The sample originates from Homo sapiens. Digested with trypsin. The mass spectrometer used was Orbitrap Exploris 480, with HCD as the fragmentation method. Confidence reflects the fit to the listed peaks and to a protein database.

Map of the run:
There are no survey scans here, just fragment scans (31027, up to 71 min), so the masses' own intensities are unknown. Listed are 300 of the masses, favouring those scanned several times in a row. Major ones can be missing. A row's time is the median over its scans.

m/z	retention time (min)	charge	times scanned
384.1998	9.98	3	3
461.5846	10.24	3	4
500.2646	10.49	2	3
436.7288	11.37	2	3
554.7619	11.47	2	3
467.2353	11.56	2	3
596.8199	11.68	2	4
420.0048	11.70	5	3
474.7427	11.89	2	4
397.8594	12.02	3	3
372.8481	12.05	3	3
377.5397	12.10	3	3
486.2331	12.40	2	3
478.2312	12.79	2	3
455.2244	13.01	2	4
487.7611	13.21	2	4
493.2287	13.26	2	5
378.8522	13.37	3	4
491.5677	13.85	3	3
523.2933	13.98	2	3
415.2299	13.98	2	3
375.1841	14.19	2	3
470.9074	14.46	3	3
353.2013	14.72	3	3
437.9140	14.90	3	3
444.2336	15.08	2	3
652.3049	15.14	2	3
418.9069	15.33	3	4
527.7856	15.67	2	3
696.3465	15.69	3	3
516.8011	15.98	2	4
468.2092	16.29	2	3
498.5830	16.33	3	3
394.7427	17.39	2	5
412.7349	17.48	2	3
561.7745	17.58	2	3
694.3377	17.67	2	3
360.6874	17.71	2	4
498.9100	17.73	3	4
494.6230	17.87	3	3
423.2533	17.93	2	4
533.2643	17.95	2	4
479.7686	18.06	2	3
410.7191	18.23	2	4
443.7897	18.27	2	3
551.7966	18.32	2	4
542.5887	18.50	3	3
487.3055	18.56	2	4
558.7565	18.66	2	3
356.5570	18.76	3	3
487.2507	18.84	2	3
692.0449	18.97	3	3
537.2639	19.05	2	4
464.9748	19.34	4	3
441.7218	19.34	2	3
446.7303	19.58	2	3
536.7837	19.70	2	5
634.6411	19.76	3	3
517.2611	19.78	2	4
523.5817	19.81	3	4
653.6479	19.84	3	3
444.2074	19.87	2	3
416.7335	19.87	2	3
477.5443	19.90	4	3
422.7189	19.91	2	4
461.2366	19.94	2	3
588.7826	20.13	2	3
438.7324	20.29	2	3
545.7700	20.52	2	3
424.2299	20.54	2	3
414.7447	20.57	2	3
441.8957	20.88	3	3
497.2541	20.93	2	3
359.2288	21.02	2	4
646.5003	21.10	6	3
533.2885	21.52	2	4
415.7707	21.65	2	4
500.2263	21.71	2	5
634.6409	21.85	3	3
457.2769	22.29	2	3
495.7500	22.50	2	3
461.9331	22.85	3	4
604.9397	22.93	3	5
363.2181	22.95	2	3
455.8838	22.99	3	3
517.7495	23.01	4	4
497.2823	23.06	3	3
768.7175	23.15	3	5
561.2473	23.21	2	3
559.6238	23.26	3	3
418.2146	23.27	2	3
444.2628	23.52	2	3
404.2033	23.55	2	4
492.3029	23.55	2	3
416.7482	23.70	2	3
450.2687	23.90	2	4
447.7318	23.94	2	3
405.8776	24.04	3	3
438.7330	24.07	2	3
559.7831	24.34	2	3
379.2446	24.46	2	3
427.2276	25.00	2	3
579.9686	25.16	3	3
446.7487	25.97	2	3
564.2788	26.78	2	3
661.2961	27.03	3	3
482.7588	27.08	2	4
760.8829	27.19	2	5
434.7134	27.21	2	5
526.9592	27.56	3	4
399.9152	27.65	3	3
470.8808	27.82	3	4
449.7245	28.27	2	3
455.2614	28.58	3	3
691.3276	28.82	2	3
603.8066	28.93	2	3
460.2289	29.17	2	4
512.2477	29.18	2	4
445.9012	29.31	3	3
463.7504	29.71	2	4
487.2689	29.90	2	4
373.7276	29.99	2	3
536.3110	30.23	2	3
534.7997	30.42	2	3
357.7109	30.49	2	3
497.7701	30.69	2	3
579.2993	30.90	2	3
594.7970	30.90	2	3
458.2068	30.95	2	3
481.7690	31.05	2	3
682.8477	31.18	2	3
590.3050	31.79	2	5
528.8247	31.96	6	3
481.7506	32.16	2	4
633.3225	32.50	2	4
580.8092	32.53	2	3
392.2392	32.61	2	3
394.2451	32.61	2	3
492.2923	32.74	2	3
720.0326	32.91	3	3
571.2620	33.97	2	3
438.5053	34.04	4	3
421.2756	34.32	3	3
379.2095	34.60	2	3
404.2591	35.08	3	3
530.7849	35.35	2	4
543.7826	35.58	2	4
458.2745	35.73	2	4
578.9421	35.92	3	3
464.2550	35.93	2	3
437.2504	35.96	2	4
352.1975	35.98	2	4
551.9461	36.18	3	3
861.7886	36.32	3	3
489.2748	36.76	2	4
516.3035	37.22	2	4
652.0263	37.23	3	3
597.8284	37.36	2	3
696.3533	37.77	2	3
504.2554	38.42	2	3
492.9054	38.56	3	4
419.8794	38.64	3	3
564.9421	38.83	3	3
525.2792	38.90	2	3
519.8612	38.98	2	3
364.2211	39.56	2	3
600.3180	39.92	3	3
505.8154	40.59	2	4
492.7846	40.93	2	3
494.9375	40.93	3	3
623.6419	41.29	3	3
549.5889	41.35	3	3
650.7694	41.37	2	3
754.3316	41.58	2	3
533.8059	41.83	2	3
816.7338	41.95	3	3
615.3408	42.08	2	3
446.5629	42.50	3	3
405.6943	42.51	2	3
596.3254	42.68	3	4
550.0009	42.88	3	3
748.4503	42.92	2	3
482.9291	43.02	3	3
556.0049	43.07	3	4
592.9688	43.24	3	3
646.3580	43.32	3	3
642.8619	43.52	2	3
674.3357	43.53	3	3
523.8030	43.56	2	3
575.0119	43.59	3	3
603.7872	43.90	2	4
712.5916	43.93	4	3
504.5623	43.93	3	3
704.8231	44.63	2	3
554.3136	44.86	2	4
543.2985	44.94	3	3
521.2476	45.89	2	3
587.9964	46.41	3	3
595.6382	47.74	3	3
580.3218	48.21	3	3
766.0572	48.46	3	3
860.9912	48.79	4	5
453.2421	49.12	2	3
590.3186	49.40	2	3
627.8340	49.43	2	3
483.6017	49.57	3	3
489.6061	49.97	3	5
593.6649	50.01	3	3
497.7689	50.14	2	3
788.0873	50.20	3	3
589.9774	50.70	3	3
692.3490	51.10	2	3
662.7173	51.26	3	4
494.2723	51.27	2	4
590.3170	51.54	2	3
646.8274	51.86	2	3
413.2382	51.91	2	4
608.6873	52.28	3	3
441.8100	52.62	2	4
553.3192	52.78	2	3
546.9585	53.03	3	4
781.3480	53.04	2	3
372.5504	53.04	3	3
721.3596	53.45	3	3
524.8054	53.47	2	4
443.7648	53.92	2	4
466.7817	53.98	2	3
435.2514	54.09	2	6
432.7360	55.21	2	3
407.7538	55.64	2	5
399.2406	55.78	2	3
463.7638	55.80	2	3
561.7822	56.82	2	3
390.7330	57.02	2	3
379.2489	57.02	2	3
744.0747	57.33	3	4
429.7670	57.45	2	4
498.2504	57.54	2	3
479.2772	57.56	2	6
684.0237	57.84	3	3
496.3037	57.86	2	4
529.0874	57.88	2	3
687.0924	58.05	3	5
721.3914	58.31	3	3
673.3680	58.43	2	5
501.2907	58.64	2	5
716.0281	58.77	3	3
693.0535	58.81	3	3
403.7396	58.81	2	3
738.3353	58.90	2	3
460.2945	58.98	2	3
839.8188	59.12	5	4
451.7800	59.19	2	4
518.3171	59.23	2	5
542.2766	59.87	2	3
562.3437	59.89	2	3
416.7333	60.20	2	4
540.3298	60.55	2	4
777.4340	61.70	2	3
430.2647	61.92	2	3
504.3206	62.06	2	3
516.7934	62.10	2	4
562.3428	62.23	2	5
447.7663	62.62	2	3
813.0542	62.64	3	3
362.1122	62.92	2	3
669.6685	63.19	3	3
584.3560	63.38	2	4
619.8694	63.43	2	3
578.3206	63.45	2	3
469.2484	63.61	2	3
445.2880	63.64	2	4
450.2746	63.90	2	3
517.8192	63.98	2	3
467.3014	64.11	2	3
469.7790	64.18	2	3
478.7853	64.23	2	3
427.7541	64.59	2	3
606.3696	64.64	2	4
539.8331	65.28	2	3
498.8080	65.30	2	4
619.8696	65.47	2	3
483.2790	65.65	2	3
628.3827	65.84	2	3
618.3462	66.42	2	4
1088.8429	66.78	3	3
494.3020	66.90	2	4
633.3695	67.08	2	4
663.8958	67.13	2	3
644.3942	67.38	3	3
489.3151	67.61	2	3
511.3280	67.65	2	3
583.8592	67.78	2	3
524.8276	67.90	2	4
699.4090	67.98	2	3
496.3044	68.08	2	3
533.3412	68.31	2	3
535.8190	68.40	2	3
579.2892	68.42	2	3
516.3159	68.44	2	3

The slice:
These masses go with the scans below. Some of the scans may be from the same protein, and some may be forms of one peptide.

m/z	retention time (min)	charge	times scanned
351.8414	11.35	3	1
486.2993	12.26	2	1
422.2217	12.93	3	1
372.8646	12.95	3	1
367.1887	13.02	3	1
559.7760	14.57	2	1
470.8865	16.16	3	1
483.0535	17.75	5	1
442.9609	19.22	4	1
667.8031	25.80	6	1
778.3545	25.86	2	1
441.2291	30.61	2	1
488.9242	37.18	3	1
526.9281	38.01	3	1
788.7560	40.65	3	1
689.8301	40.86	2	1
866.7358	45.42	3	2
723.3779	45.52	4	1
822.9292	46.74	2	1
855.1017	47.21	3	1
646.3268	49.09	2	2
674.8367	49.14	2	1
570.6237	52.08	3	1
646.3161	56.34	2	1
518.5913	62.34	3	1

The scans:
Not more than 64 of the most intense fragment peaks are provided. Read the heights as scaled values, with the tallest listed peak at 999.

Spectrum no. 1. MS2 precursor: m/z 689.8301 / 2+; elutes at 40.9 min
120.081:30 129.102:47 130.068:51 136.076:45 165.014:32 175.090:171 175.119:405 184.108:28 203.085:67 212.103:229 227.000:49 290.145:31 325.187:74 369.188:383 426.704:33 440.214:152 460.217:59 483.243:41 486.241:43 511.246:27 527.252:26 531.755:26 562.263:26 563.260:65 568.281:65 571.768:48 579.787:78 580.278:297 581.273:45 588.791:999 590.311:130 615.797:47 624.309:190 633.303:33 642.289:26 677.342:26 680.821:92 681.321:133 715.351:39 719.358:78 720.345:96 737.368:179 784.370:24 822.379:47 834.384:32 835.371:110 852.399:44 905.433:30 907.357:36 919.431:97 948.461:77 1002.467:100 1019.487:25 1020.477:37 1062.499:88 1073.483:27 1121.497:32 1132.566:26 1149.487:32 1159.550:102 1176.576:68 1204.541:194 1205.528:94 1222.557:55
Leading candidate: MAPNLDSFGRDR
ID confidence: 99%
Protein: PAX3- and PAX7-binding protein 1 (PAXBP1, Q9Y5B6)
Peaks accounted for: {"120.081": "imm(F)", "175.090": "a2", "175.119": "y1", "184.108": "internal PN-28", "203.085": "b2", "212.103": "internal PN", "290.145": "y2", "325.187": "internal PNL", "369.188": "y6^2", "426.704": "y7^2", "440.214": "internal PNLD", "483.243": "y8^2", "486.241": "y4-17", "531.755": "y9-17^2", "579.787": "y10-18^2", "580.278": "y10-17^2", "588.791": "y10^2", "615.797": "y11-17^2", "624.309": "y11^2", "642.289": "b6", "680.821": "p-18^2", "681.321": "p-17^2", "719.358": "y6-18", "720.345": "y6-17", "737.368": "y6", "834.384": "y7-18", "835.371": "y7-17", "852.399": "y7", "948.461": "y8-17", "1062.499": "y9-17", "1159.550": "y10-17", "1176.576": "y10", "1204.541": "b11"}

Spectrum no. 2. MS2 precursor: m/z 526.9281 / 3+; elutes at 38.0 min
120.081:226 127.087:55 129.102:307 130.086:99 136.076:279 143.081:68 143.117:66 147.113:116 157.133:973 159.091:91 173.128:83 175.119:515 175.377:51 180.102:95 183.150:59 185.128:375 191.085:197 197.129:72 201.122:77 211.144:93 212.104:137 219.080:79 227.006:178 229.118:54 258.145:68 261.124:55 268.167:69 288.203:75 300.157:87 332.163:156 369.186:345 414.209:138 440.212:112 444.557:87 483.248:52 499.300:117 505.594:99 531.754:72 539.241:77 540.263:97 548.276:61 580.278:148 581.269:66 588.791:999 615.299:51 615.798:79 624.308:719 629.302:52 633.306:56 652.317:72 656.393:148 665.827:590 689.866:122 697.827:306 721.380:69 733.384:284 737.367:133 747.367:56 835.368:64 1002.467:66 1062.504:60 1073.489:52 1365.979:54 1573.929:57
Compared with scan 1, the neutral mass is about 200.12 Da heavier. Shared peaks include scan 1's y1, y6, y6^2, y8^2, y10^2 and y11^2.
Leading candidate: ALM[+15.9949]APNLDSFGRDR
ID confidence: 99%
Protein: PAX3- and PAX7-binding protein 1 (PAXBP1, Q9Y5B6)
Peaks accounted for: {"120.081": "imm(F)", "157.133": "a2", "175.119": "y1", "185.128": "b2", "191.085": "internal M[+15.9949]A-28", "201.122": "internal LD-28", "212.104": "internal PN", "219.080": "internal M[+15.9949]A", "229.118": "internal LD", "261.124": "internal LM[+15.9949]", "268.167": "b3-64", "332.163": "b3", "369.186": "y6^2", "440.212": "internal PNLD", "483.248": "y8^2", "505.594": "p-64^3", "531.754": "y9-17^2", "540.263": "y9^2", "580.278": "y10-17^2", "588.791": "y10^2", "615.299": "y11-18^2", "615.798": "y11-17^2", "624.308": "y11^2", "633.306": "y5-17", "665.827": "y12-64^2", "697.827": "y12^2", "737.367": "y6", "835.368": "y7-17", "1062.504": "y9-17"}

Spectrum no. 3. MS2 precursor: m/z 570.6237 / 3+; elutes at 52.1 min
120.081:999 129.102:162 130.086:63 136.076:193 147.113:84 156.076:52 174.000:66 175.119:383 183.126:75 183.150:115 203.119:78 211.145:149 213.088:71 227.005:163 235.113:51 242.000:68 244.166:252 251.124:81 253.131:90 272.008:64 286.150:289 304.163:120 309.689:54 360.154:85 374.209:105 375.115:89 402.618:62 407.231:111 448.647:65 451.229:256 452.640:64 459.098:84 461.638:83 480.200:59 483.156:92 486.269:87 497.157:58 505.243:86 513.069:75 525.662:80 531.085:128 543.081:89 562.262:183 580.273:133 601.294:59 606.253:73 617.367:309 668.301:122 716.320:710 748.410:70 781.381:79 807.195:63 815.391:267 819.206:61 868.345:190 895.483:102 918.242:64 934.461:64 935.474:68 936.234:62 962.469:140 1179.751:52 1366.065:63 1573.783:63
Leading candidate: RTLDDDVFMPLYPK
ID confidence: 99%
Protein: PAX3- and PAX7-binding protein 1 (PAXBP1, Q9Y5B6)
Peaks accounted for: {"120.081": "imm(F)", "129.102": "y1-18", "130.086": "y1-17", "136.076": "imm(Y)", "147.113": "y1", "183.150": "internal PL-28", "211.145": "internal PL", "244.166": "y2", "374.209": "internal PLY", "407.231": "y3", "486.269": "b4", "601.294": "b5", "617.367": "y5", "716.320": "b6", "748.410": "y6", "815.391": "b7", "895.483": "y7", "934.461": "a8", "962.469": "b8"}

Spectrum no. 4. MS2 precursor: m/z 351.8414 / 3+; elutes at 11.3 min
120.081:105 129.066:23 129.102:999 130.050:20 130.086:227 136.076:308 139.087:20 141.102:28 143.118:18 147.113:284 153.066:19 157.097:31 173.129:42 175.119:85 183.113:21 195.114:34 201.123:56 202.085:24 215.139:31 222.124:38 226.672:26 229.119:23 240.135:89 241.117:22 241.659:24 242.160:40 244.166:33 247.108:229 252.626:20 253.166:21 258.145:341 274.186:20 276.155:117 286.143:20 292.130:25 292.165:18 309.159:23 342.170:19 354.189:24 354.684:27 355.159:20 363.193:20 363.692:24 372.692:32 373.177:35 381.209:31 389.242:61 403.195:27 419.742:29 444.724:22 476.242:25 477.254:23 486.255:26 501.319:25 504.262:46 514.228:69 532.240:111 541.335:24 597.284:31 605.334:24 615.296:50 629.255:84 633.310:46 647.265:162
Leading candidate: EYKEDLEK
ID confidence: 99%
Protein: PAX3- and PAX7-binding protein 1 (PAXBP1, Q9Y5B6)
Peaks accounted for: {"129.102": "y1-18", "130.086": "y1-17", "136.076": "imm(Y)", "147.113": "y1", "201.123": "internal DL-28", "229.119": "internal DL", "258.145": "y2-18", "276.155": "y2", "292.165": "internal YK", "372.692": "y6-17^2", "381.209": "y6^2", "389.242": "y3", "403.195": "b3-18", "486.255": "y4-18", "504.262": "y4", "532.240": "b4-18", "615.296": "y5-18", "633.310": "y5", "647.265": "b5-18"}

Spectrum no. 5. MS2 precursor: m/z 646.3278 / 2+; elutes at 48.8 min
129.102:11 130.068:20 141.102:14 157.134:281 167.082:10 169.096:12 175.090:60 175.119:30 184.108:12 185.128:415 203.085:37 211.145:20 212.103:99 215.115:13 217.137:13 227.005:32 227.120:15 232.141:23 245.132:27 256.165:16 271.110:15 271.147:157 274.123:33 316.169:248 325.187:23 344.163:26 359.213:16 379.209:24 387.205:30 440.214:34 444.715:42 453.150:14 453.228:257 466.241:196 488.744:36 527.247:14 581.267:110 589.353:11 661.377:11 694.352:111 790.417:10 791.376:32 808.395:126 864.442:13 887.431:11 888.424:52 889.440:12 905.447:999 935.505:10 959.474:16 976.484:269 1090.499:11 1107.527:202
Leading candidate: ALMAPNLDSFGR
ID confidence: 99%
Protein: PAX3- and PAX7-binding protein 1 (PAXBP1, Q9Y5B6)
Peaks accounted for: {"141.102": "internal AP-28", "157.134": "a2", "169.096": "internal AP", "175.090": "internal MA-28", "175.119": "y1", "184.108": "internal PN-28", "185.128": "b2", "203.085": "internal MA", "212.103": "internal PN", "215.115": "y2-17", "217.137": "internal LM-28", "232.141": "y2", "245.132": "internal LM", "316.169": "b3", "325.187": "internal PNL", "359.213": "a4", "379.209": "y3", "387.205": "b4", "440.214": "internal PNLD", "444.715": "y8-17^2", "453.228": "y8^2", "466.241": "y4", "488.744": "y9^2", "527.247": "internal PNLDS", "581.267": "y5", "694.352": "y6", "808.395": "y7", "887.431": "y8-18", "888.424": "y8-17", "905.447": "y8", "976.484": "y9", "1090.499": "y10-17", "1107.527": "y10"}

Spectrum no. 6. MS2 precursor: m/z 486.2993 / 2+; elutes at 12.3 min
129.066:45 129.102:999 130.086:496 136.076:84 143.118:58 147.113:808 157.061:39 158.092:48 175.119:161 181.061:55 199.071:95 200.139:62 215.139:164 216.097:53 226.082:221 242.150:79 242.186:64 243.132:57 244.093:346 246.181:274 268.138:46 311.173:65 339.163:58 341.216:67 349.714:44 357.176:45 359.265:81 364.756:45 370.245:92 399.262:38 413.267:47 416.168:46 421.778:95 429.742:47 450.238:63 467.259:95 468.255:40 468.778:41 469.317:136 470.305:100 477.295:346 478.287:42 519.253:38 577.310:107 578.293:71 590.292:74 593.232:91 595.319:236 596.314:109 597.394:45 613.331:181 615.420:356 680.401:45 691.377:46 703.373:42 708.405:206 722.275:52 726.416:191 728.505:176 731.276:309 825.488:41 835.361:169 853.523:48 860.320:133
Leading candidate: ENIKQIVK
ID confidence: 99%
Protein: PAX3- and PAX7-binding protein 1 (PAXBP1, Q9Y5B6)
Peaks accounted for: {"129.102": "y1-18", "130.086": "y1-17", "147.113": "y1", "216.097": "a2", "226.082": "b2-18", "242.150": "internal QI", "242.186": "internal IK", "244.093": "b2", "246.181": "y2", "339.163": "b3-18", "341.216": "internal QIV", "357.176": "b3", "359.265": "y3", "364.756": "y6^2", "370.245": "internal IKQ", "413.267": "y7-17^2", "421.778": "y7^2", "467.259": "b4-18", "469.317": "y4-18", "477.295": "p-18^2", "595.319": "b5-18", "613.331": "b5", "615.420": "y5", "708.405": "b6-18", "726.416": "b6", "728.505": "y6", "825.488": "b7"}

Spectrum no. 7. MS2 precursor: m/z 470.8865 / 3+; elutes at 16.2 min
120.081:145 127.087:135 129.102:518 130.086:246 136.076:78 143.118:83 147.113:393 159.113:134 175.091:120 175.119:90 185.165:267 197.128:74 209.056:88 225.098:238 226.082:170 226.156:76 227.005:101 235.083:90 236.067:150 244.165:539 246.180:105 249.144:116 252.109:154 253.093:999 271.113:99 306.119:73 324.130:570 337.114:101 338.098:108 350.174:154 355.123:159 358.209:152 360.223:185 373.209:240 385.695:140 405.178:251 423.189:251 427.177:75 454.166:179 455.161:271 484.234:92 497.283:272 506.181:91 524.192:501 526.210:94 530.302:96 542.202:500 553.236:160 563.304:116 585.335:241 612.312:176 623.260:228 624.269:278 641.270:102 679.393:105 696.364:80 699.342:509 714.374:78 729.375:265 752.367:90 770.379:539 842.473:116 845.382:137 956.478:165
Leading candidate: DHAMSVASDHNVK
ID confidence: 99%
Protein: PAX3- and PAX7-binding protein 1 (PAXBP1, Q9Y5B6)
Peaks accounted for: {"129.102": "y1-18", "130.086": "y1-17", "147.113": "y1", "225.098": "a2", "235.083": "b2-18", "246.180": "y2", "249.144": "y4^2", "252.109": "internal HN", "253.093": "b2", "306.119": "b3-18", "324.130": "b3", "350.174": "y6^2", "360.223": "y3", "385.695": "y7^2", "427.177": "internal HAMS", "454.166": "internal SDHN", "497.283": "y4", "524.192": "b5-18", "526.210": "b10^2", "542.202": "b5", "612.312": "y5", "623.260": "b6-18", "641.270": "b6", "699.342": "y6", "752.367": "y7-18", "770.379": "y7", "956.478": "y9"}

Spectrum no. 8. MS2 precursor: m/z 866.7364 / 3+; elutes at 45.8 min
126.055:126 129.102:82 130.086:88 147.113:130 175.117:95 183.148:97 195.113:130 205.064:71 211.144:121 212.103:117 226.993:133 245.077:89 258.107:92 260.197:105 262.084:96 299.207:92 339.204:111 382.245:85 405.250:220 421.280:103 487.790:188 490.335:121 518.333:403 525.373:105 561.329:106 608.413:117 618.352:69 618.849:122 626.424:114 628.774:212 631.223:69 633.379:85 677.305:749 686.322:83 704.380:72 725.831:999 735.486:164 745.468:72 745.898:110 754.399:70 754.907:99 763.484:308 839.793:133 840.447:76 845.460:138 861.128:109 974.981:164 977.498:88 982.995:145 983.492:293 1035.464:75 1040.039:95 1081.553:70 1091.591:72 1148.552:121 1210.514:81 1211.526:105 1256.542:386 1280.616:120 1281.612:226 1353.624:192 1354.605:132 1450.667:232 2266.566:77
Leading candidate: DEEQEPPPLLPPPGTGEEAGPGGGDR
ID confidence: 90%
Protein: PAX3- and PAX7-binding protein 1 (PAXBP1, Q9Y5B6)
Peaks accounted for: {"175.117": "y1", "212.103": "internal GPG", "245.077": "b2", "258.107": "internal EAG", "405.250": "internal PPPL", "421.280": "internal PPLL", "518.333": "internal PPPLL", "628.774": "y14^2", "631.223": "b5", "677.305": "y15^2", "686.322": "y8", "725.831": "y16^2", "1035.464": "b9", "1148.552": "b10", "1256.542": "y14", "1353.624": "y15", "1450.667": "y16"}

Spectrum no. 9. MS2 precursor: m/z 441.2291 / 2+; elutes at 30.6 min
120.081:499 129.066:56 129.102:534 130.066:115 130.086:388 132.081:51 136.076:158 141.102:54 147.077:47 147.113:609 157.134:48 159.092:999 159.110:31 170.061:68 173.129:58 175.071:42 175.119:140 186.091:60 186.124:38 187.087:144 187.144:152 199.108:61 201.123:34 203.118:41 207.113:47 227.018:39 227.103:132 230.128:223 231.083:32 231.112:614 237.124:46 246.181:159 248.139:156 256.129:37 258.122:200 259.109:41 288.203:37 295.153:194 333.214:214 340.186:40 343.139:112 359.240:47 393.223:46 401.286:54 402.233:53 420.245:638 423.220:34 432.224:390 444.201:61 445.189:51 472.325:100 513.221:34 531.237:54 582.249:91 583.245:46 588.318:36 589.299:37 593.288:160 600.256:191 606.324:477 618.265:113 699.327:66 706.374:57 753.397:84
Leading candidate: QFWSSVK
ID confidence: 99%
Protein: PAX3- and PAX7-binding protein 1 (PAXBP1, Q9Y5B6)
Peaks accounted for: {"120.081": "imm(F)", "129.102": "y1-18", "130.086": "y1-17", "147.077": "internal SS-28", "147.113": "y1", "159.092": "imm(W)", "175.071": "internal SS", "246.181": "y2", "248.139": "a2", "258.122": "b2-18", "259.109": "b2-17", "295.153": "y5-17^2", "333.214": "y3", "402.233": "y4-18", "420.245": "y4", "432.224": "p-18^2", "444.201": "b3-18", "445.189": "b3-17", "531.237": "b4-18", "588.318": "y5-18", "589.299": "y5-17", "606.324": "y5", "618.265": "b5-18", "753.397": "y6"}

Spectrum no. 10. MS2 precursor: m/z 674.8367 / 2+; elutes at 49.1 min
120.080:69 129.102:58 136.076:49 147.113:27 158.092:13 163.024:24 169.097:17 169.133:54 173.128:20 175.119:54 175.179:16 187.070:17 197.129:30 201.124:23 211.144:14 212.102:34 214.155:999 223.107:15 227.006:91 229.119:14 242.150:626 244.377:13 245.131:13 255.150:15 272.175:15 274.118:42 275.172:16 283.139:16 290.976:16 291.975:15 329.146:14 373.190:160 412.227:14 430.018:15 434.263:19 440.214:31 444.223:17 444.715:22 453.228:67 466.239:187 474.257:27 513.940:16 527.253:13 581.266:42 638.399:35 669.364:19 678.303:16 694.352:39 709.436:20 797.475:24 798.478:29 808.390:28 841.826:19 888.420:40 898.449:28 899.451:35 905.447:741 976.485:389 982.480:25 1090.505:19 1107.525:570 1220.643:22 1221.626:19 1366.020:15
Against scan 5, the neutral mass is about 57.02 Da heavier. Recurring here: scan 5's y4, y5, y6, y7, y8, y8^2, y9 and y10. Moved by the same mass: that scan's b2 to 242.150, b3 to 373.190, b4 to 444.223.
Leading candidate: [+57.0215]-ALMAPNLDSFGR
ID confidence: 65%
Competing matches: none of these (35%)
Protein: PAX3- and PAX7-binding protein 1 (PAXBP1, Q9Y5B6), if the peptide is right
Peaks accounted for: {"120.080": "imm(F)", "158.092": "y1-17", "169.097": "internal AP", "175.119": "y1", "201.124": "internal LD-28", "212.102": "internal PN", "214.155": "a2", "229.119": "internal LD", "242.150": "b2", "245.131": "internal LM", "283.139": "internal APN", "373.190": "b3", "440.214": "internal PNLD", "444.223": "b4", "444.715": "y8-17^2", "453.228": "y8^2", "466.239": "y4", "581.266": "y5", "694.352": "y6", "808.390": "y7", "888.420": "y8-17", "905.447": "y8", "976.485": "y9", "1090.505": "y10-17", "1107.525": "y10"}

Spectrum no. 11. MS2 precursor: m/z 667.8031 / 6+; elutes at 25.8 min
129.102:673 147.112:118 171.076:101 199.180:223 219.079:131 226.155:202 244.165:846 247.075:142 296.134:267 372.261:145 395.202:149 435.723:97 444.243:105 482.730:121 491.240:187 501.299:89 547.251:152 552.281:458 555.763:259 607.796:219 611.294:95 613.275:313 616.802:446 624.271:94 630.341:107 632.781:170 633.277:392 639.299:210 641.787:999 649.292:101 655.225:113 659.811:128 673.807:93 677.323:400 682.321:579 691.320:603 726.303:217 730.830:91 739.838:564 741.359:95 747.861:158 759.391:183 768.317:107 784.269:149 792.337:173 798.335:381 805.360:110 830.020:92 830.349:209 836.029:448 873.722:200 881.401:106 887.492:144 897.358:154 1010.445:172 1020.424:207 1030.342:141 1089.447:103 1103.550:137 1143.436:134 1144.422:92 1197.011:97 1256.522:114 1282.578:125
Leading candidate: TGHVKDTNQEDGVIISEHGEDEMDMESEKEEEKPK as its M+2 isotope
ID confidence: 99%
Protein: PAX3- and PAX7-binding protein 1 (PAXBP1, Q9Y5B6)
Peaks accounted for: {"129.102": "y1-18", "147.112": "y1", "219.079": "internal MD-28", "226.155": "y2-18", "244.165": "y2", "247.075": "internal MD", "296.134": "b3", "372.261": "y3", "395.202": "b4", "444.243": "y7^2", "482.730": "b9-17^2", "491.240": "b9^2", "501.299": "y4", "547.251": "b10-17^2", "552.281": "y9^2", "555.763": "b10^2", "607.796": "y10-18^2", "613.275": "b11^2", "616.802": "y10^2", "630.341": "y5", "632.781": "b12-18^2", "633.277": "b12-17^2", "641.787": "b12^2", "673.807": "y11-17^2", "682.321": "y11^2", "691.320": "b13^2", "726.303": "y18^3", "730.830": "y12-18^2", "739.838": "y12^2", "747.861": "b14^2", "759.391": "y6", "798.335": "y20^3", "805.360": "y13^2", "836.029": "y21^3", "873.722": "y22^3", "887.492": "y7", "1020.424": "y17^2", "1103.550": "y9", "1197.011": "y20^2", "1282.578": "b12"}

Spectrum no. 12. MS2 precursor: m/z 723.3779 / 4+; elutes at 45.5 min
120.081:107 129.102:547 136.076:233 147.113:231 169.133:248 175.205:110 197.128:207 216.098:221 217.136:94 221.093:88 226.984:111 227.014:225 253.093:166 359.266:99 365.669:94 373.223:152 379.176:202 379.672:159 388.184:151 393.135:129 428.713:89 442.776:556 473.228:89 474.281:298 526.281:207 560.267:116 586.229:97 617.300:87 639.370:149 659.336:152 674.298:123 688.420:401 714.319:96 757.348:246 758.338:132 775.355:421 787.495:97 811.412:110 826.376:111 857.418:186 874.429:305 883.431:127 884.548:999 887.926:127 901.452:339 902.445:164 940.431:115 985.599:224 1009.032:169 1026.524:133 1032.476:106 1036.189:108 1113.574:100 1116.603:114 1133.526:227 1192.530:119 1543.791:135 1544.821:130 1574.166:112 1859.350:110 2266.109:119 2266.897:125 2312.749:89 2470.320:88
Leading candidate: SQKTDNTVPFKTPSNEMTPVTIDLVK
ID confidence: 99%
Protein: PAX3- and PAX7-binding protein 1 (PAXBP1, Q9Y5B6)
Peaks accounted for: {"120.081": "imm(F)", "129.102": "y1-18", "147.113": "y1", "169.133": "internal VP-28", "197.128": "internal VP", "216.098": "b2", "359.266": "y3", "373.223": "internal PFK", "379.176": "b7-18^2", "379.672": "b7-17^2", "388.184": "b7^2", "428.713": "b8-18^2", "442.776": "y8^2", "560.267": "b5", "639.370": "internal PVTIDL", "674.298": "b6", "688.420": "y6", "757.348": "b7-18", "758.338": "b7-17", "775.355": "b7", "787.495": "y7", "874.429": "b8", "884.548": "y8", "887.926": "b16^2", "985.599": "y9", "1009.032": "y18^2", "1543.791": "y14"}

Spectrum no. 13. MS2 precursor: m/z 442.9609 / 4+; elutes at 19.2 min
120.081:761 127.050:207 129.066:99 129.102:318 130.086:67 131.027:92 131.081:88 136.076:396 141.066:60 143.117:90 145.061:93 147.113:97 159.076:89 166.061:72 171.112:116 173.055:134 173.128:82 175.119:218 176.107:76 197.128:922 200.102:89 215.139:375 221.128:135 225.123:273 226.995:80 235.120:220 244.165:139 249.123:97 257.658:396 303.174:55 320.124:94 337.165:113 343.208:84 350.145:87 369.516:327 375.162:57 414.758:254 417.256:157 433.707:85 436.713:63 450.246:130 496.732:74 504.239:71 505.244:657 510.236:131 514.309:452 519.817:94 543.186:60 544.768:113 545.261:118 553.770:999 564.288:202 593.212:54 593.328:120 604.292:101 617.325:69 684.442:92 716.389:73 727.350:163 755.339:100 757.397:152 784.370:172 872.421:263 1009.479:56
Leading candidate: ELGDFTPHDNEPGKGR
ID confidence: 99%
Protein: PAX3- and PAX7-binding protein 1 (PAXBP1, Q9Y5B6)
Peaks accounted for: {"120.081": "imm(F)", "143.117": "internal LG-28", "145.061": "internal GD-28", "171.112": "internal LG", "173.055": "internal GD", "175.119": "y1", "215.139": "a2", "221.128": "internal FT-28", "225.123": "b2-18", "235.120": "internal PH", "249.123": "internal FT", "257.658": "y5^2", "320.124": "internal GDF", "337.165": "y9^3", "343.208": "y3-17", "350.145": "internal PHD", "369.516": "y10^3", "417.256": "y4", "436.713": "y8^2", "496.732": "y9-17^2", "505.244": "y9^2", "514.309": "y5", "544.768": "y10-18^2", "545.261": "y10-17^2", "553.770": "y10^2", "604.292": "y11^2", "755.339": "y14-17^2", "757.397": "y7", "872.421": "y8", "1009.479": "y9"}

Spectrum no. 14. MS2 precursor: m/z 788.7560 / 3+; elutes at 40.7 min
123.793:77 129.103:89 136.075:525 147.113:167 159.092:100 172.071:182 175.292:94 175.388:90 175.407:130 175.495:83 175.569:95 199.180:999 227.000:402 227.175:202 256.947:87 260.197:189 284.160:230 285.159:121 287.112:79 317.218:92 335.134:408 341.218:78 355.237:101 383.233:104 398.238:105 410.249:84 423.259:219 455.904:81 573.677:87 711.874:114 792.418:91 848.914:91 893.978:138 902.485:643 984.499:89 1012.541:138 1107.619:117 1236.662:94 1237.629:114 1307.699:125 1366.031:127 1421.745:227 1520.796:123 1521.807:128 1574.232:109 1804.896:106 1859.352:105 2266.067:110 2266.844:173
Leading candidate: LINGYPSVVNAENKNTQVYLK
ID confidence: 99%
Protein: PAX3- and PAX7-binding protein 1 (PAXBP1, Q9Y5B6)
Peaks accounted for: {"129.103": "y1-18", "136.075": "imm(Y)", "147.113": "y1", "172.071": "internal NG", "199.180": "a2", "227.175": "b2", "260.197": "y2", "284.160": "internal PSV", "285.159": "internal ING", "335.134": "internal NGY", "341.218": "b3", "398.238": "b4", "423.259": "y3", "893.978": "y16-17^2", "902.485": "y16^2", "1012.541": "y18^2", "1107.619": "y9", "1236.662": "y10", "1307.699": "y11", "1421.745": "y12", "1520.796": "y13", "1521.807": "y13 M+1"}

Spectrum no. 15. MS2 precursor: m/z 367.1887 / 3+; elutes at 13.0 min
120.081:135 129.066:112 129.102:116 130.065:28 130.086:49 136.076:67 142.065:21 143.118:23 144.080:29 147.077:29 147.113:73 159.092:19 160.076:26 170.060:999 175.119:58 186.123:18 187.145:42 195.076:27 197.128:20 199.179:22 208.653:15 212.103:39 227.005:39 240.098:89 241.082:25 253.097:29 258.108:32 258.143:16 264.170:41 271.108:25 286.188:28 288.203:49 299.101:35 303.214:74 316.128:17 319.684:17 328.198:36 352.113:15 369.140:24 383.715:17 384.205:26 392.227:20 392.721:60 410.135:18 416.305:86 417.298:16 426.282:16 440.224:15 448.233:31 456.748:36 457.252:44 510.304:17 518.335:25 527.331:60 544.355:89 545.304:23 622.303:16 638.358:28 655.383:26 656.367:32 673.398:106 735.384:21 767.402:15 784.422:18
Leading candidate: WEQ[-17.0265]EQIRK
ID confidence: 70%
Competing matches: WEQEQ[-17.0265]IRK (5%); none of these (25%)
Positional isomers that this scan does not fully resolve.
Protein: PAX3- and PAX7-binding protein 1 (PAXBP1, Q9Y5B6), if the peptide is right
Peaks accounted for (best match): {"129.102": "y1-18", "130.086": "y1-17", "147.113": "y1", "159.092": "imm(W)", "208.653": "y3^2", "264.170": "y4-17^2", "286.188": "y2-17", "303.214": "y2", "316.128": "b2", "328.198": "y5-18^2", "369.140": "internal Q[-17.0265]EQ", "383.715": "y6-18^2", "384.205": "y6-17^2", "392.721": "y6^2", "410.135": "b3-17", "448.233": "y7-18^2", "527.331": "y4-17", "544.355": "y4", "655.383": "y5-18", "656.367": "y5-17", "673.398": "y5", "767.402": "y6-17", "784.422": "y6"}

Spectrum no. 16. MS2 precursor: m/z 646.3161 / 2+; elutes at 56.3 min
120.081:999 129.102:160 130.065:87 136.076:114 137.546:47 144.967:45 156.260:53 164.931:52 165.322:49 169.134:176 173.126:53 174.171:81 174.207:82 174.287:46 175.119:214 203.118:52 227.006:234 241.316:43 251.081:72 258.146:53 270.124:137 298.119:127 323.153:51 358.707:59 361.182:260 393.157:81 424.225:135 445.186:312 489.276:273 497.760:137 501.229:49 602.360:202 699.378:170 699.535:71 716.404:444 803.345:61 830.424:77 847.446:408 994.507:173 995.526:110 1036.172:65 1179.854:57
Leading candidate: [-17.0265]-QWFMNLKGER
ID confidence: 99%
Protein: PAX3- and PAX7-binding protein 1 (PAXBP1, Q9Y5B6)
Peaks accounted for: {"120.081": "imm(F)", "175.119": "y1", "270.124": "a2", "298.119": "b2", "358.707": "y6^2", "361.182": "y3", "393.157": "internal FMN", "424.225": "y7^2", "445.186": "b3", "489.276": "y4", "497.760": "y8^2", "602.360": "y5", "699.378": "y6-17", "716.404": "y6", "803.345": "b6", "830.424": "y7-17", "847.446": "y7", "994.507": "y8"}

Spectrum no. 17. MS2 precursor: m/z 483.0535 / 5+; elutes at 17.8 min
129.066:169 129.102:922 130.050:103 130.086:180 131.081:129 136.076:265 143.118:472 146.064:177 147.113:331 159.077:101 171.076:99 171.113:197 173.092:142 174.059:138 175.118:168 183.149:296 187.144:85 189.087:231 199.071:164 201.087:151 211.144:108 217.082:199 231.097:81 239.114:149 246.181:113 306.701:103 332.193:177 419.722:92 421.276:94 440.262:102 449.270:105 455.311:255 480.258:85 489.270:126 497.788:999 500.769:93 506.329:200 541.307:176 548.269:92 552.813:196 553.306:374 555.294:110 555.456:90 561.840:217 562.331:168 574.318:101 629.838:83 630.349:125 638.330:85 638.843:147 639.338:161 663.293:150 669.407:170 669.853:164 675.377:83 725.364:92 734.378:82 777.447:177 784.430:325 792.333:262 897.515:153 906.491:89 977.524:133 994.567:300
Leading candidate: IKTELNSSAESEQPLDKTGHVK
ID confidence: 90%
Protein: PAX3- and PAX7-binding protein 1 (PAXBP1, Q9Y5B6)
Peaks accounted for: {"129.102": "y1-18", "130.086": "y1-17", "147.113": "y1", "246.181": "y2", "332.193": "y9^3", "440.262": "y4", "489.270": "y9-17^2", "497.788": "y9^2", "541.307": "y5", "552.813": "y10-18^2", "553.306": "y10-17^2", "669.407": "y6", "669.853": "y12^2", "725.364": "y13-18^2", "734.378": "y13^2", "784.430": "y7", "897.515": "y8", "994.567": "y9"}

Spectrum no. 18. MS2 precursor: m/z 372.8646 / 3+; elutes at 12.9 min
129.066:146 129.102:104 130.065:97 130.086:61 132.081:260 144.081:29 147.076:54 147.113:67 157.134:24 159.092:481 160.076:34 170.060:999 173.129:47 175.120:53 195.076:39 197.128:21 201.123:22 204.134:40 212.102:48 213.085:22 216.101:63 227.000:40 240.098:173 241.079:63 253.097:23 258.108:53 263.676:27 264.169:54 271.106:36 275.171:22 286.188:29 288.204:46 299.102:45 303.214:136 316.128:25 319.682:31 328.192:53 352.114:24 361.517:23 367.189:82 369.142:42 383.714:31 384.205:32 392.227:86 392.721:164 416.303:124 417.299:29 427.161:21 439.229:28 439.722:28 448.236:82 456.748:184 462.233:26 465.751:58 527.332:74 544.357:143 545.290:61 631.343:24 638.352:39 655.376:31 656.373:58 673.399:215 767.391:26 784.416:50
Leading candidate: WEQEQIRK
ID confidence: 99%
Protein: PAX3- and PAX7-binding protein 1 (PAXBP1, Q9Y5B6)
Peaks accounted for: {"129.102": "y1-18", "130.086": "y1-17", "147.113": "y1", "159.092": "imm(W)", "240.098": "internal EQ-18", "258.108": "internal EQ", "264.169": "y4-17^2", "286.188": "y2-17", "303.214": "y2", "316.128": "b2", "367.189": "p-17^3", "392.227": "y6-18^2", "392.721": "y6-17^2", "416.303": "y3", "427.161": "b3-17", "456.748": "y7-18^2", "465.751": "y7^2", "527.332": "y4-17", "544.357": "y4", "656.373": "y5-17", "673.399": "y5"}

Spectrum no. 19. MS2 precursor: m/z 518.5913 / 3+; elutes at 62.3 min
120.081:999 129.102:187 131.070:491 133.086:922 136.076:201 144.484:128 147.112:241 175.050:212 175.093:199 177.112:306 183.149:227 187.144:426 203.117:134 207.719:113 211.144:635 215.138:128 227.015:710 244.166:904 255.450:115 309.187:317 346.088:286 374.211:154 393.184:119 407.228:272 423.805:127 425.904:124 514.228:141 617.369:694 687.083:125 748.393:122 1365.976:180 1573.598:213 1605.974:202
Compared with scan 3, this peptide measures about 156.10 Da lighter. The peaks in common include that scan's y1, y2, y3, y5 and y6.
Leading candidate: TLDDDVFMPLYPK
ID confidence: 99%
Protein: PAX3- and PAX7-binding protein 1 (PAXBP1, Q9Y5B6)
Peaks accounted for: {"120.081": "imm(F)", "129.102": "y1-18", "136.076": "imm(Y)", "147.112": "y1", "183.149": "internal PL-28", "187.144": "a2", "211.144": "internal PL", "215.138": "b2", "244.166": "y2", "309.187": "y5^2", "346.088": "internal DDD", "407.228": "y3", "617.369": "y5", "748.393": "y6"}

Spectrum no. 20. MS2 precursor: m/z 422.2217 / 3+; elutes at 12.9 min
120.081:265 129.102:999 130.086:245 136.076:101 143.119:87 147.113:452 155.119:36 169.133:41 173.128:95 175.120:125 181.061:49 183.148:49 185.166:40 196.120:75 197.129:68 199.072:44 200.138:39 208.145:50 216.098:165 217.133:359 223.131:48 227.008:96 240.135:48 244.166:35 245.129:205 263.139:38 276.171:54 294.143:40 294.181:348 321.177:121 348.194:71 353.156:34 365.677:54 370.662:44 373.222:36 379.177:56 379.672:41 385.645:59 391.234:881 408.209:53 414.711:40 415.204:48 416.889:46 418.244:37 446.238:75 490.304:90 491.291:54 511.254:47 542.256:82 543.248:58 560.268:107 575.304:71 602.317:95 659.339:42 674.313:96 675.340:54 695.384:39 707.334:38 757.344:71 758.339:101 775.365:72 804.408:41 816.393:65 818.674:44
Compared with scan 12, this peptide measures about 1625.84 Da lighter. Shared peaks include that scan's b2, b5, b6, b7 and y1.
Leading candidate: SQKTDNTVPFK
ID confidence: 99%
Protein: PAX3- and PAX7-binding protein 1 (PAXBP1, Q9Y5B6)
Peaks accounted for: {"120.081": "imm(F)", "129.102": "y1-18", "130.086": "y1-17", "147.113": "y1", "169.133": "internal VP-28", "196.120": "y3^2", "197.129": "internal VP", "199.072": "b2-17", "216.098": "b2", "217.133": "internal PF-28", "245.129": "internal PF", "276.171": "y2-18", "294.181": "y2", "373.222": "y3-18", "379.177": "b7-18^2", "379.672": "b7-17^2", "391.234": "y3", "490.304": "y4", "542.256": "b5-18", "560.268": "b5", "674.313": "b6", "757.344": "b7-18", "758.339": "b7-17", "775.365": "b7"}

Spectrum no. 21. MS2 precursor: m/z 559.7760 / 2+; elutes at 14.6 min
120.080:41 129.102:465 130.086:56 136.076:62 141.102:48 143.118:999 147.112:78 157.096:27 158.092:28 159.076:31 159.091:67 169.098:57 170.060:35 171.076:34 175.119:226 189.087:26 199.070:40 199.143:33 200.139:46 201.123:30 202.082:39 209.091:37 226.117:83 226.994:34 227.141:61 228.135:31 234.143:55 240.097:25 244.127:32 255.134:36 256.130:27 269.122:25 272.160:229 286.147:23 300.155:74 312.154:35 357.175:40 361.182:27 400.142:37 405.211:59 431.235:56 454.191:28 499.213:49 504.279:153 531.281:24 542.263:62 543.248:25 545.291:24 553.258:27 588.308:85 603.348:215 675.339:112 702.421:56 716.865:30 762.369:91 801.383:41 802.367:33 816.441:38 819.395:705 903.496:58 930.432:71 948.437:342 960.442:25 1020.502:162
Leading candidate: [+57.0215]-LEGSSGGIGER
ID confidence: 80%
Competing matches: none of these (20%)
Protein: PAX3- and PAX7-binding protein 1 (PAXBP1, Q9Y5B6), if the peptide is right
Peaks accounted for: {"143.118": "a1", "158.092": "y1-17", "175.119": "y1", "202.082": "internal SGG", "228.135": "internal GGI", "272.160": "a2", "286.147": "y2-18", "300.155": "b2", "357.175": "b3", "361.182": "y3", "531.281": "y5", "588.308": "y6", "675.339": "y7", "762.369": "y8", "801.383": "y9-18", "802.367": "y9-17", "819.395": "y9", "930.432": "y10-18", "948.437": "y10"}

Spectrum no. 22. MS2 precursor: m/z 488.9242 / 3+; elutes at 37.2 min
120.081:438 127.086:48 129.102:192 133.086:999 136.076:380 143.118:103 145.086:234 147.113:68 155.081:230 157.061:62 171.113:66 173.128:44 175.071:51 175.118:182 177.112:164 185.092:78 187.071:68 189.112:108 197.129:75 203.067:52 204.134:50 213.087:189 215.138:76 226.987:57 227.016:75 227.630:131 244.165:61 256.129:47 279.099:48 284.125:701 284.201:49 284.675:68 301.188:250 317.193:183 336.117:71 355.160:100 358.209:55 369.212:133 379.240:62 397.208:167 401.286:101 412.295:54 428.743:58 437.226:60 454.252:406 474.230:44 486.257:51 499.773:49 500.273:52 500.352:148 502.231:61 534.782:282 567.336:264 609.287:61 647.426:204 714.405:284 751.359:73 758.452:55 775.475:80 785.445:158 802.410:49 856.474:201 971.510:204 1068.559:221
Leading candidate: PGEIPDAAFIHAAR
ID confidence: 99%
Protein: PAX3- and PAX7-binding protein 1 (PAXBP1, Q9Y5B6)
Peaks accounted for: {"120.081": "imm(F)", "127.086": "a2", "155.081": "b2", "175.118": "y1", "185.092": "internal PD-28", "187.071": "internal GE", "213.087": "internal PD", "227.630": "y4^2", "256.129": "a3", "284.125": "b3", "317.193": "y3", "355.160": "internal PDAA", "369.212": "a4", "397.208": "b4", "428.743": "y8^2", "437.226": "y4-17", "454.252": "y4", "486.257": "y9^2", "502.231": "internal PDAAF", "534.782": "y10^2", "567.336": "y5", "609.287": "b6", "714.405": "y6", "751.359": "b8", "785.445": "y7", "856.474": "y8", "971.510": "y9", "1068.559": "y10"}

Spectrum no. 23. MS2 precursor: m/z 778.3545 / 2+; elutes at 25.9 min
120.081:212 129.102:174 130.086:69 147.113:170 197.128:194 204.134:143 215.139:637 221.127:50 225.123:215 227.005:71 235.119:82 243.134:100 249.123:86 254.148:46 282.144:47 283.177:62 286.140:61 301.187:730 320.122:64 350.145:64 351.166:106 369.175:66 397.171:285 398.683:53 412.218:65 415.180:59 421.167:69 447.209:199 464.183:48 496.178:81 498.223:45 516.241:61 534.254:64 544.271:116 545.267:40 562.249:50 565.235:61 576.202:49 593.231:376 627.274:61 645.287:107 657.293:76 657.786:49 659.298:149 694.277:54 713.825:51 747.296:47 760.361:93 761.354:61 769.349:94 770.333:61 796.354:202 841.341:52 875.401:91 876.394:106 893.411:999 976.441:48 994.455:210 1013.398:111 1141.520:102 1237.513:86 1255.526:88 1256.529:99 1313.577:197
Relative to scan 13, this peptide measures about 213.12 Da lighter. Shifted by that mass: that scan's y4 to 204.134 (y2 here), y5 to 301.187 (y3 here), y7 to 544.271 (y5 here), y8 to 659.298 (y6 here), y9 to 796.354 (y7 here).
Leading candidate: ELGDFTPHDNEPGK
ID confidence: 99%
Protein: PAX3- and PAX7-binding protein 1 (PAXBP1, Q9Y5B6)
Peaks accounted for: {"120.081": "imm(F)", "129.102": "y1-18", "130.086": "y1-17", "147.113": "y1", "204.134": "y2", "215.139": "a2", "221.127": "internal FT-28", "225.123": "b2-18", "235.119": "internal PH", "243.134": "b2", "249.123": "internal FT", "282.144": "b3-18", "283.177": "y3-18", "286.140": "internal LGD", "301.187": "y3", "320.122": "internal GDF", "350.145": "internal PHD", "397.171": "b4-18", "398.683": "y7^2", "412.218": "y4-18", "415.180": "b4", "447.209": "y8^2", "496.178": "internal HDNE", "534.254": "a5", "544.271": "y5", "562.249": "b5", "593.231": "internal PHDNE", "645.287": "b6-18", "657.293": "y12^2", "659.298": "y6", "713.825": "y13^2", "760.361": "b7", "769.349": "p-18^2", "796.354": "y7", "875.401": "y8-18", "876.394": "y8-17", "893.411": "y8", "976.441": "y9-18", "994.455": "y9", "1141.520": "y10", "1237.513": "b11-18", "1255.526": "b11", "1256.529": "b11 M+1", "1313.577": "y12"}

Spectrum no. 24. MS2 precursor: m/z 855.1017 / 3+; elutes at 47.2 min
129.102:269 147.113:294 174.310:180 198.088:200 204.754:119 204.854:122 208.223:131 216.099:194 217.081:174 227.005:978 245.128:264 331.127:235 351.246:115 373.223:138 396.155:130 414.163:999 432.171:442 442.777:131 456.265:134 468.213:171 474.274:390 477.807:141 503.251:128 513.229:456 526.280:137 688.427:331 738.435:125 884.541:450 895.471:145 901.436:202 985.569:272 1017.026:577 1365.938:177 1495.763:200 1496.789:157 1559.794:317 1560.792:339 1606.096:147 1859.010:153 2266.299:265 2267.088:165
Against scan 12, the neutral mass is about 327.20 Da lighter. The peaks in common include scan 12's y1, y6, y8 and y8^2.
Leading candidate: TDNTVPFKTPSNEM[+15.9949]TPVTIDLVK
ID confidence: 90%
Protein: PAX3- and PAX7-binding protein 1 (PAXBP1, Q9Y5B6)
Peaks accounted for: {"129.102": "y1-18", "147.113": "y1", "198.088": "internal NT-18", "216.099": "internal NT", "217.081": "b2", "245.128": "internal PF", "331.127": "b3", "373.223": "internal PFK", "414.163": "b4-18", "432.171": "b4", "442.777": "y8^2", "513.229": "b5-18", "688.427": "y6", "884.541": "y8", "1017.026": "y18^2", "1559.794": "y14", "1560.792": "y14 M+1"}

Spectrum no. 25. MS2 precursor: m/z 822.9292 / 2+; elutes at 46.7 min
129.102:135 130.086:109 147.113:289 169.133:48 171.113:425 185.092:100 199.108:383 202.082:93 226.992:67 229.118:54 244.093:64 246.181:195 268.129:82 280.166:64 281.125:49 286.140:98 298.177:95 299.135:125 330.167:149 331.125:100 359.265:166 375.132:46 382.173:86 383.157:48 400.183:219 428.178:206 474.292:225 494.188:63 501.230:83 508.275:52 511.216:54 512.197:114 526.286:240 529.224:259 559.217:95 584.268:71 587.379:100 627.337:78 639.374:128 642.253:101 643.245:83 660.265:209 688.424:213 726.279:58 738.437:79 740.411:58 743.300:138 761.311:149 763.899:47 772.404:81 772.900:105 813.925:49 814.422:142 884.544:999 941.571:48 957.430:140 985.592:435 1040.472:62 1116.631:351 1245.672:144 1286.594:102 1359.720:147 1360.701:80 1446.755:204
Against scan 12, this peptide measures about 1245.64 Da lighter. Recurring here: that scan's y1, y3, y6, y8 and y9.
Leading candidate: TPSNEMTPVTIDLVK
ID confidence: 99%
Protein: PAX3- and PAX7-binding protein 1 (PAXBP1, Q9Y5B6)
Peaks accounted for: {"129.102": "y1-18", "130.086": "y1-17", "147.113": "y1", "171.113": "a2", "185.092": "internal PS", "199.108": "b2", "202.082": "internal SN", "229.118": "internal ID", "244.093": "internal NE", "246.181": "y2", "268.129": "b3-18", "280.166": "internal TPV-18", "281.125": "internal PSN-18", "286.140": "b3", "298.177": "internal TPV", "299.135": "internal PSN", "330.167": "internal TID", "331.125": "internal SNE", "359.265": "y3", "375.132": "internal NEM", "382.173": "b4-18", "383.157": "b4-17", "400.183": "b4", "428.178": "internal PSNE", "474.292": "y4", "501.230": "a5", "511.216": "b5-18", "512.197": "b5-17", "526.286": "internal PVTID", "529.224": "b5", "559.217": "internal PSNEM", "587.379": "y5", "639.374": "internal PVTIDL", "642.253": "b6-18", "643.245": "b6-17", "660.265": "b6", "688.424": "y6", "743.300": "b7-18", "761.311": "b7", "763.899": "y14-17^2", "772.404": "y14^2", "772.900": "y14^2 M+1", "813.925": "p-18^2", "814.422": "p-17^2", "884.544": "y8", "957.430": "b9", "985.592": "y9", "1040.472": "b10-18", "1116.631": "y10", "1245.672": "y11", "1286.594": "b12", "1359.720": "y12", "1446.755": "y13"}

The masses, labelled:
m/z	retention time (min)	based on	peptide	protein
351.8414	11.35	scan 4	EYKEDLEK	PAXBP1
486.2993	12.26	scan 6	ENIKQIVK	PAXBP1
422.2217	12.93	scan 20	SQKTDNTVPFK	PAXBP1
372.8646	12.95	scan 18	WEQEQIRK	PAXBP1
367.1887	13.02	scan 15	WEQ[-17.0265]EQIRK (uncertain)	PAXBP1, if the peptide is right
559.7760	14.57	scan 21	[+57.0215]-LEGSSGGIGER (uncertain)	PAXBP1, if the peptide is right
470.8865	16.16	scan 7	DHAMSVASDHNVK	PAXBP1
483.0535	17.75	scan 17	IKTELNSSAESEQPLDKTGHVK	PAXBP1
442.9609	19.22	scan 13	ELGDFTPHDNEPGKGR	PAXBP1
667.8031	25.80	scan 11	TGHVKDTNQEDGVIISEHGEDEMDMESEKEEEKPK as its M+2 isotope	PAXBP1
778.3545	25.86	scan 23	ELGDFTPHDNEPGK	PAXBP1
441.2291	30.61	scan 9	QFWSSVK	PAXBP1
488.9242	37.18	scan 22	PGEIPDAAFIHAAR	PAXBP1
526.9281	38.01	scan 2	ALM[+15.9949]APNLDSFGRDR	PAXBP1
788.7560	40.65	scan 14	LINGYPSVVNAENKNTQVYLK	PAXBP1
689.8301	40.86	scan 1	MAPNLDSFGRDR	PAXBP1
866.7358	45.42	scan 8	DEEQEPPPLLPPPGTGEEAGPGGGDR	PAXBP1
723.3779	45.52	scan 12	SQKTDNTVPFKTPSNEMTPVTIDLVK	PAXBP1
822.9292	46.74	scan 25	TPSNEMTPVTIDLVK	PAXBP1
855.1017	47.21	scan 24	TDNTVPFKTPSNEM[+15.9949]TPVTIDLVK	PAXBP1
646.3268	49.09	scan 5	ALMAPNLDSFGR	PAXBP1
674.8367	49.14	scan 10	[+57.0215]-ALMAPNLDSFGR (uncertain)	PAXBP1, if the peptide is right
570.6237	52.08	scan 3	RTLDDDVFMPLYPK	PAXBP1
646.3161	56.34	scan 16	[-17.0265]-QWFMNLKGER	PAXBP1
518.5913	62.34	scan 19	TLDDDVFMPLYPK	PAXBP1

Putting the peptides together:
- Scans 1, 2, 3, 4, 5, 6, 7, 8, 9, 11, 12, 13, 14, 16, 17, 18, 19, 20, 22, 23, 24 and 25: 22 peptides of PAX3- and PAX7-binding protein 1 (PAXBP1, Q9Y5B6). These scans cover residues 24-49, 138-145, 148-199, 216-229, 237-252, 312-319, 367-392, 505-518, 714-734, 742-755, 772-778, 835-844, 880-887 and 896-908 of its 917 residues. Scans 10, 15 and 21 may belong here too.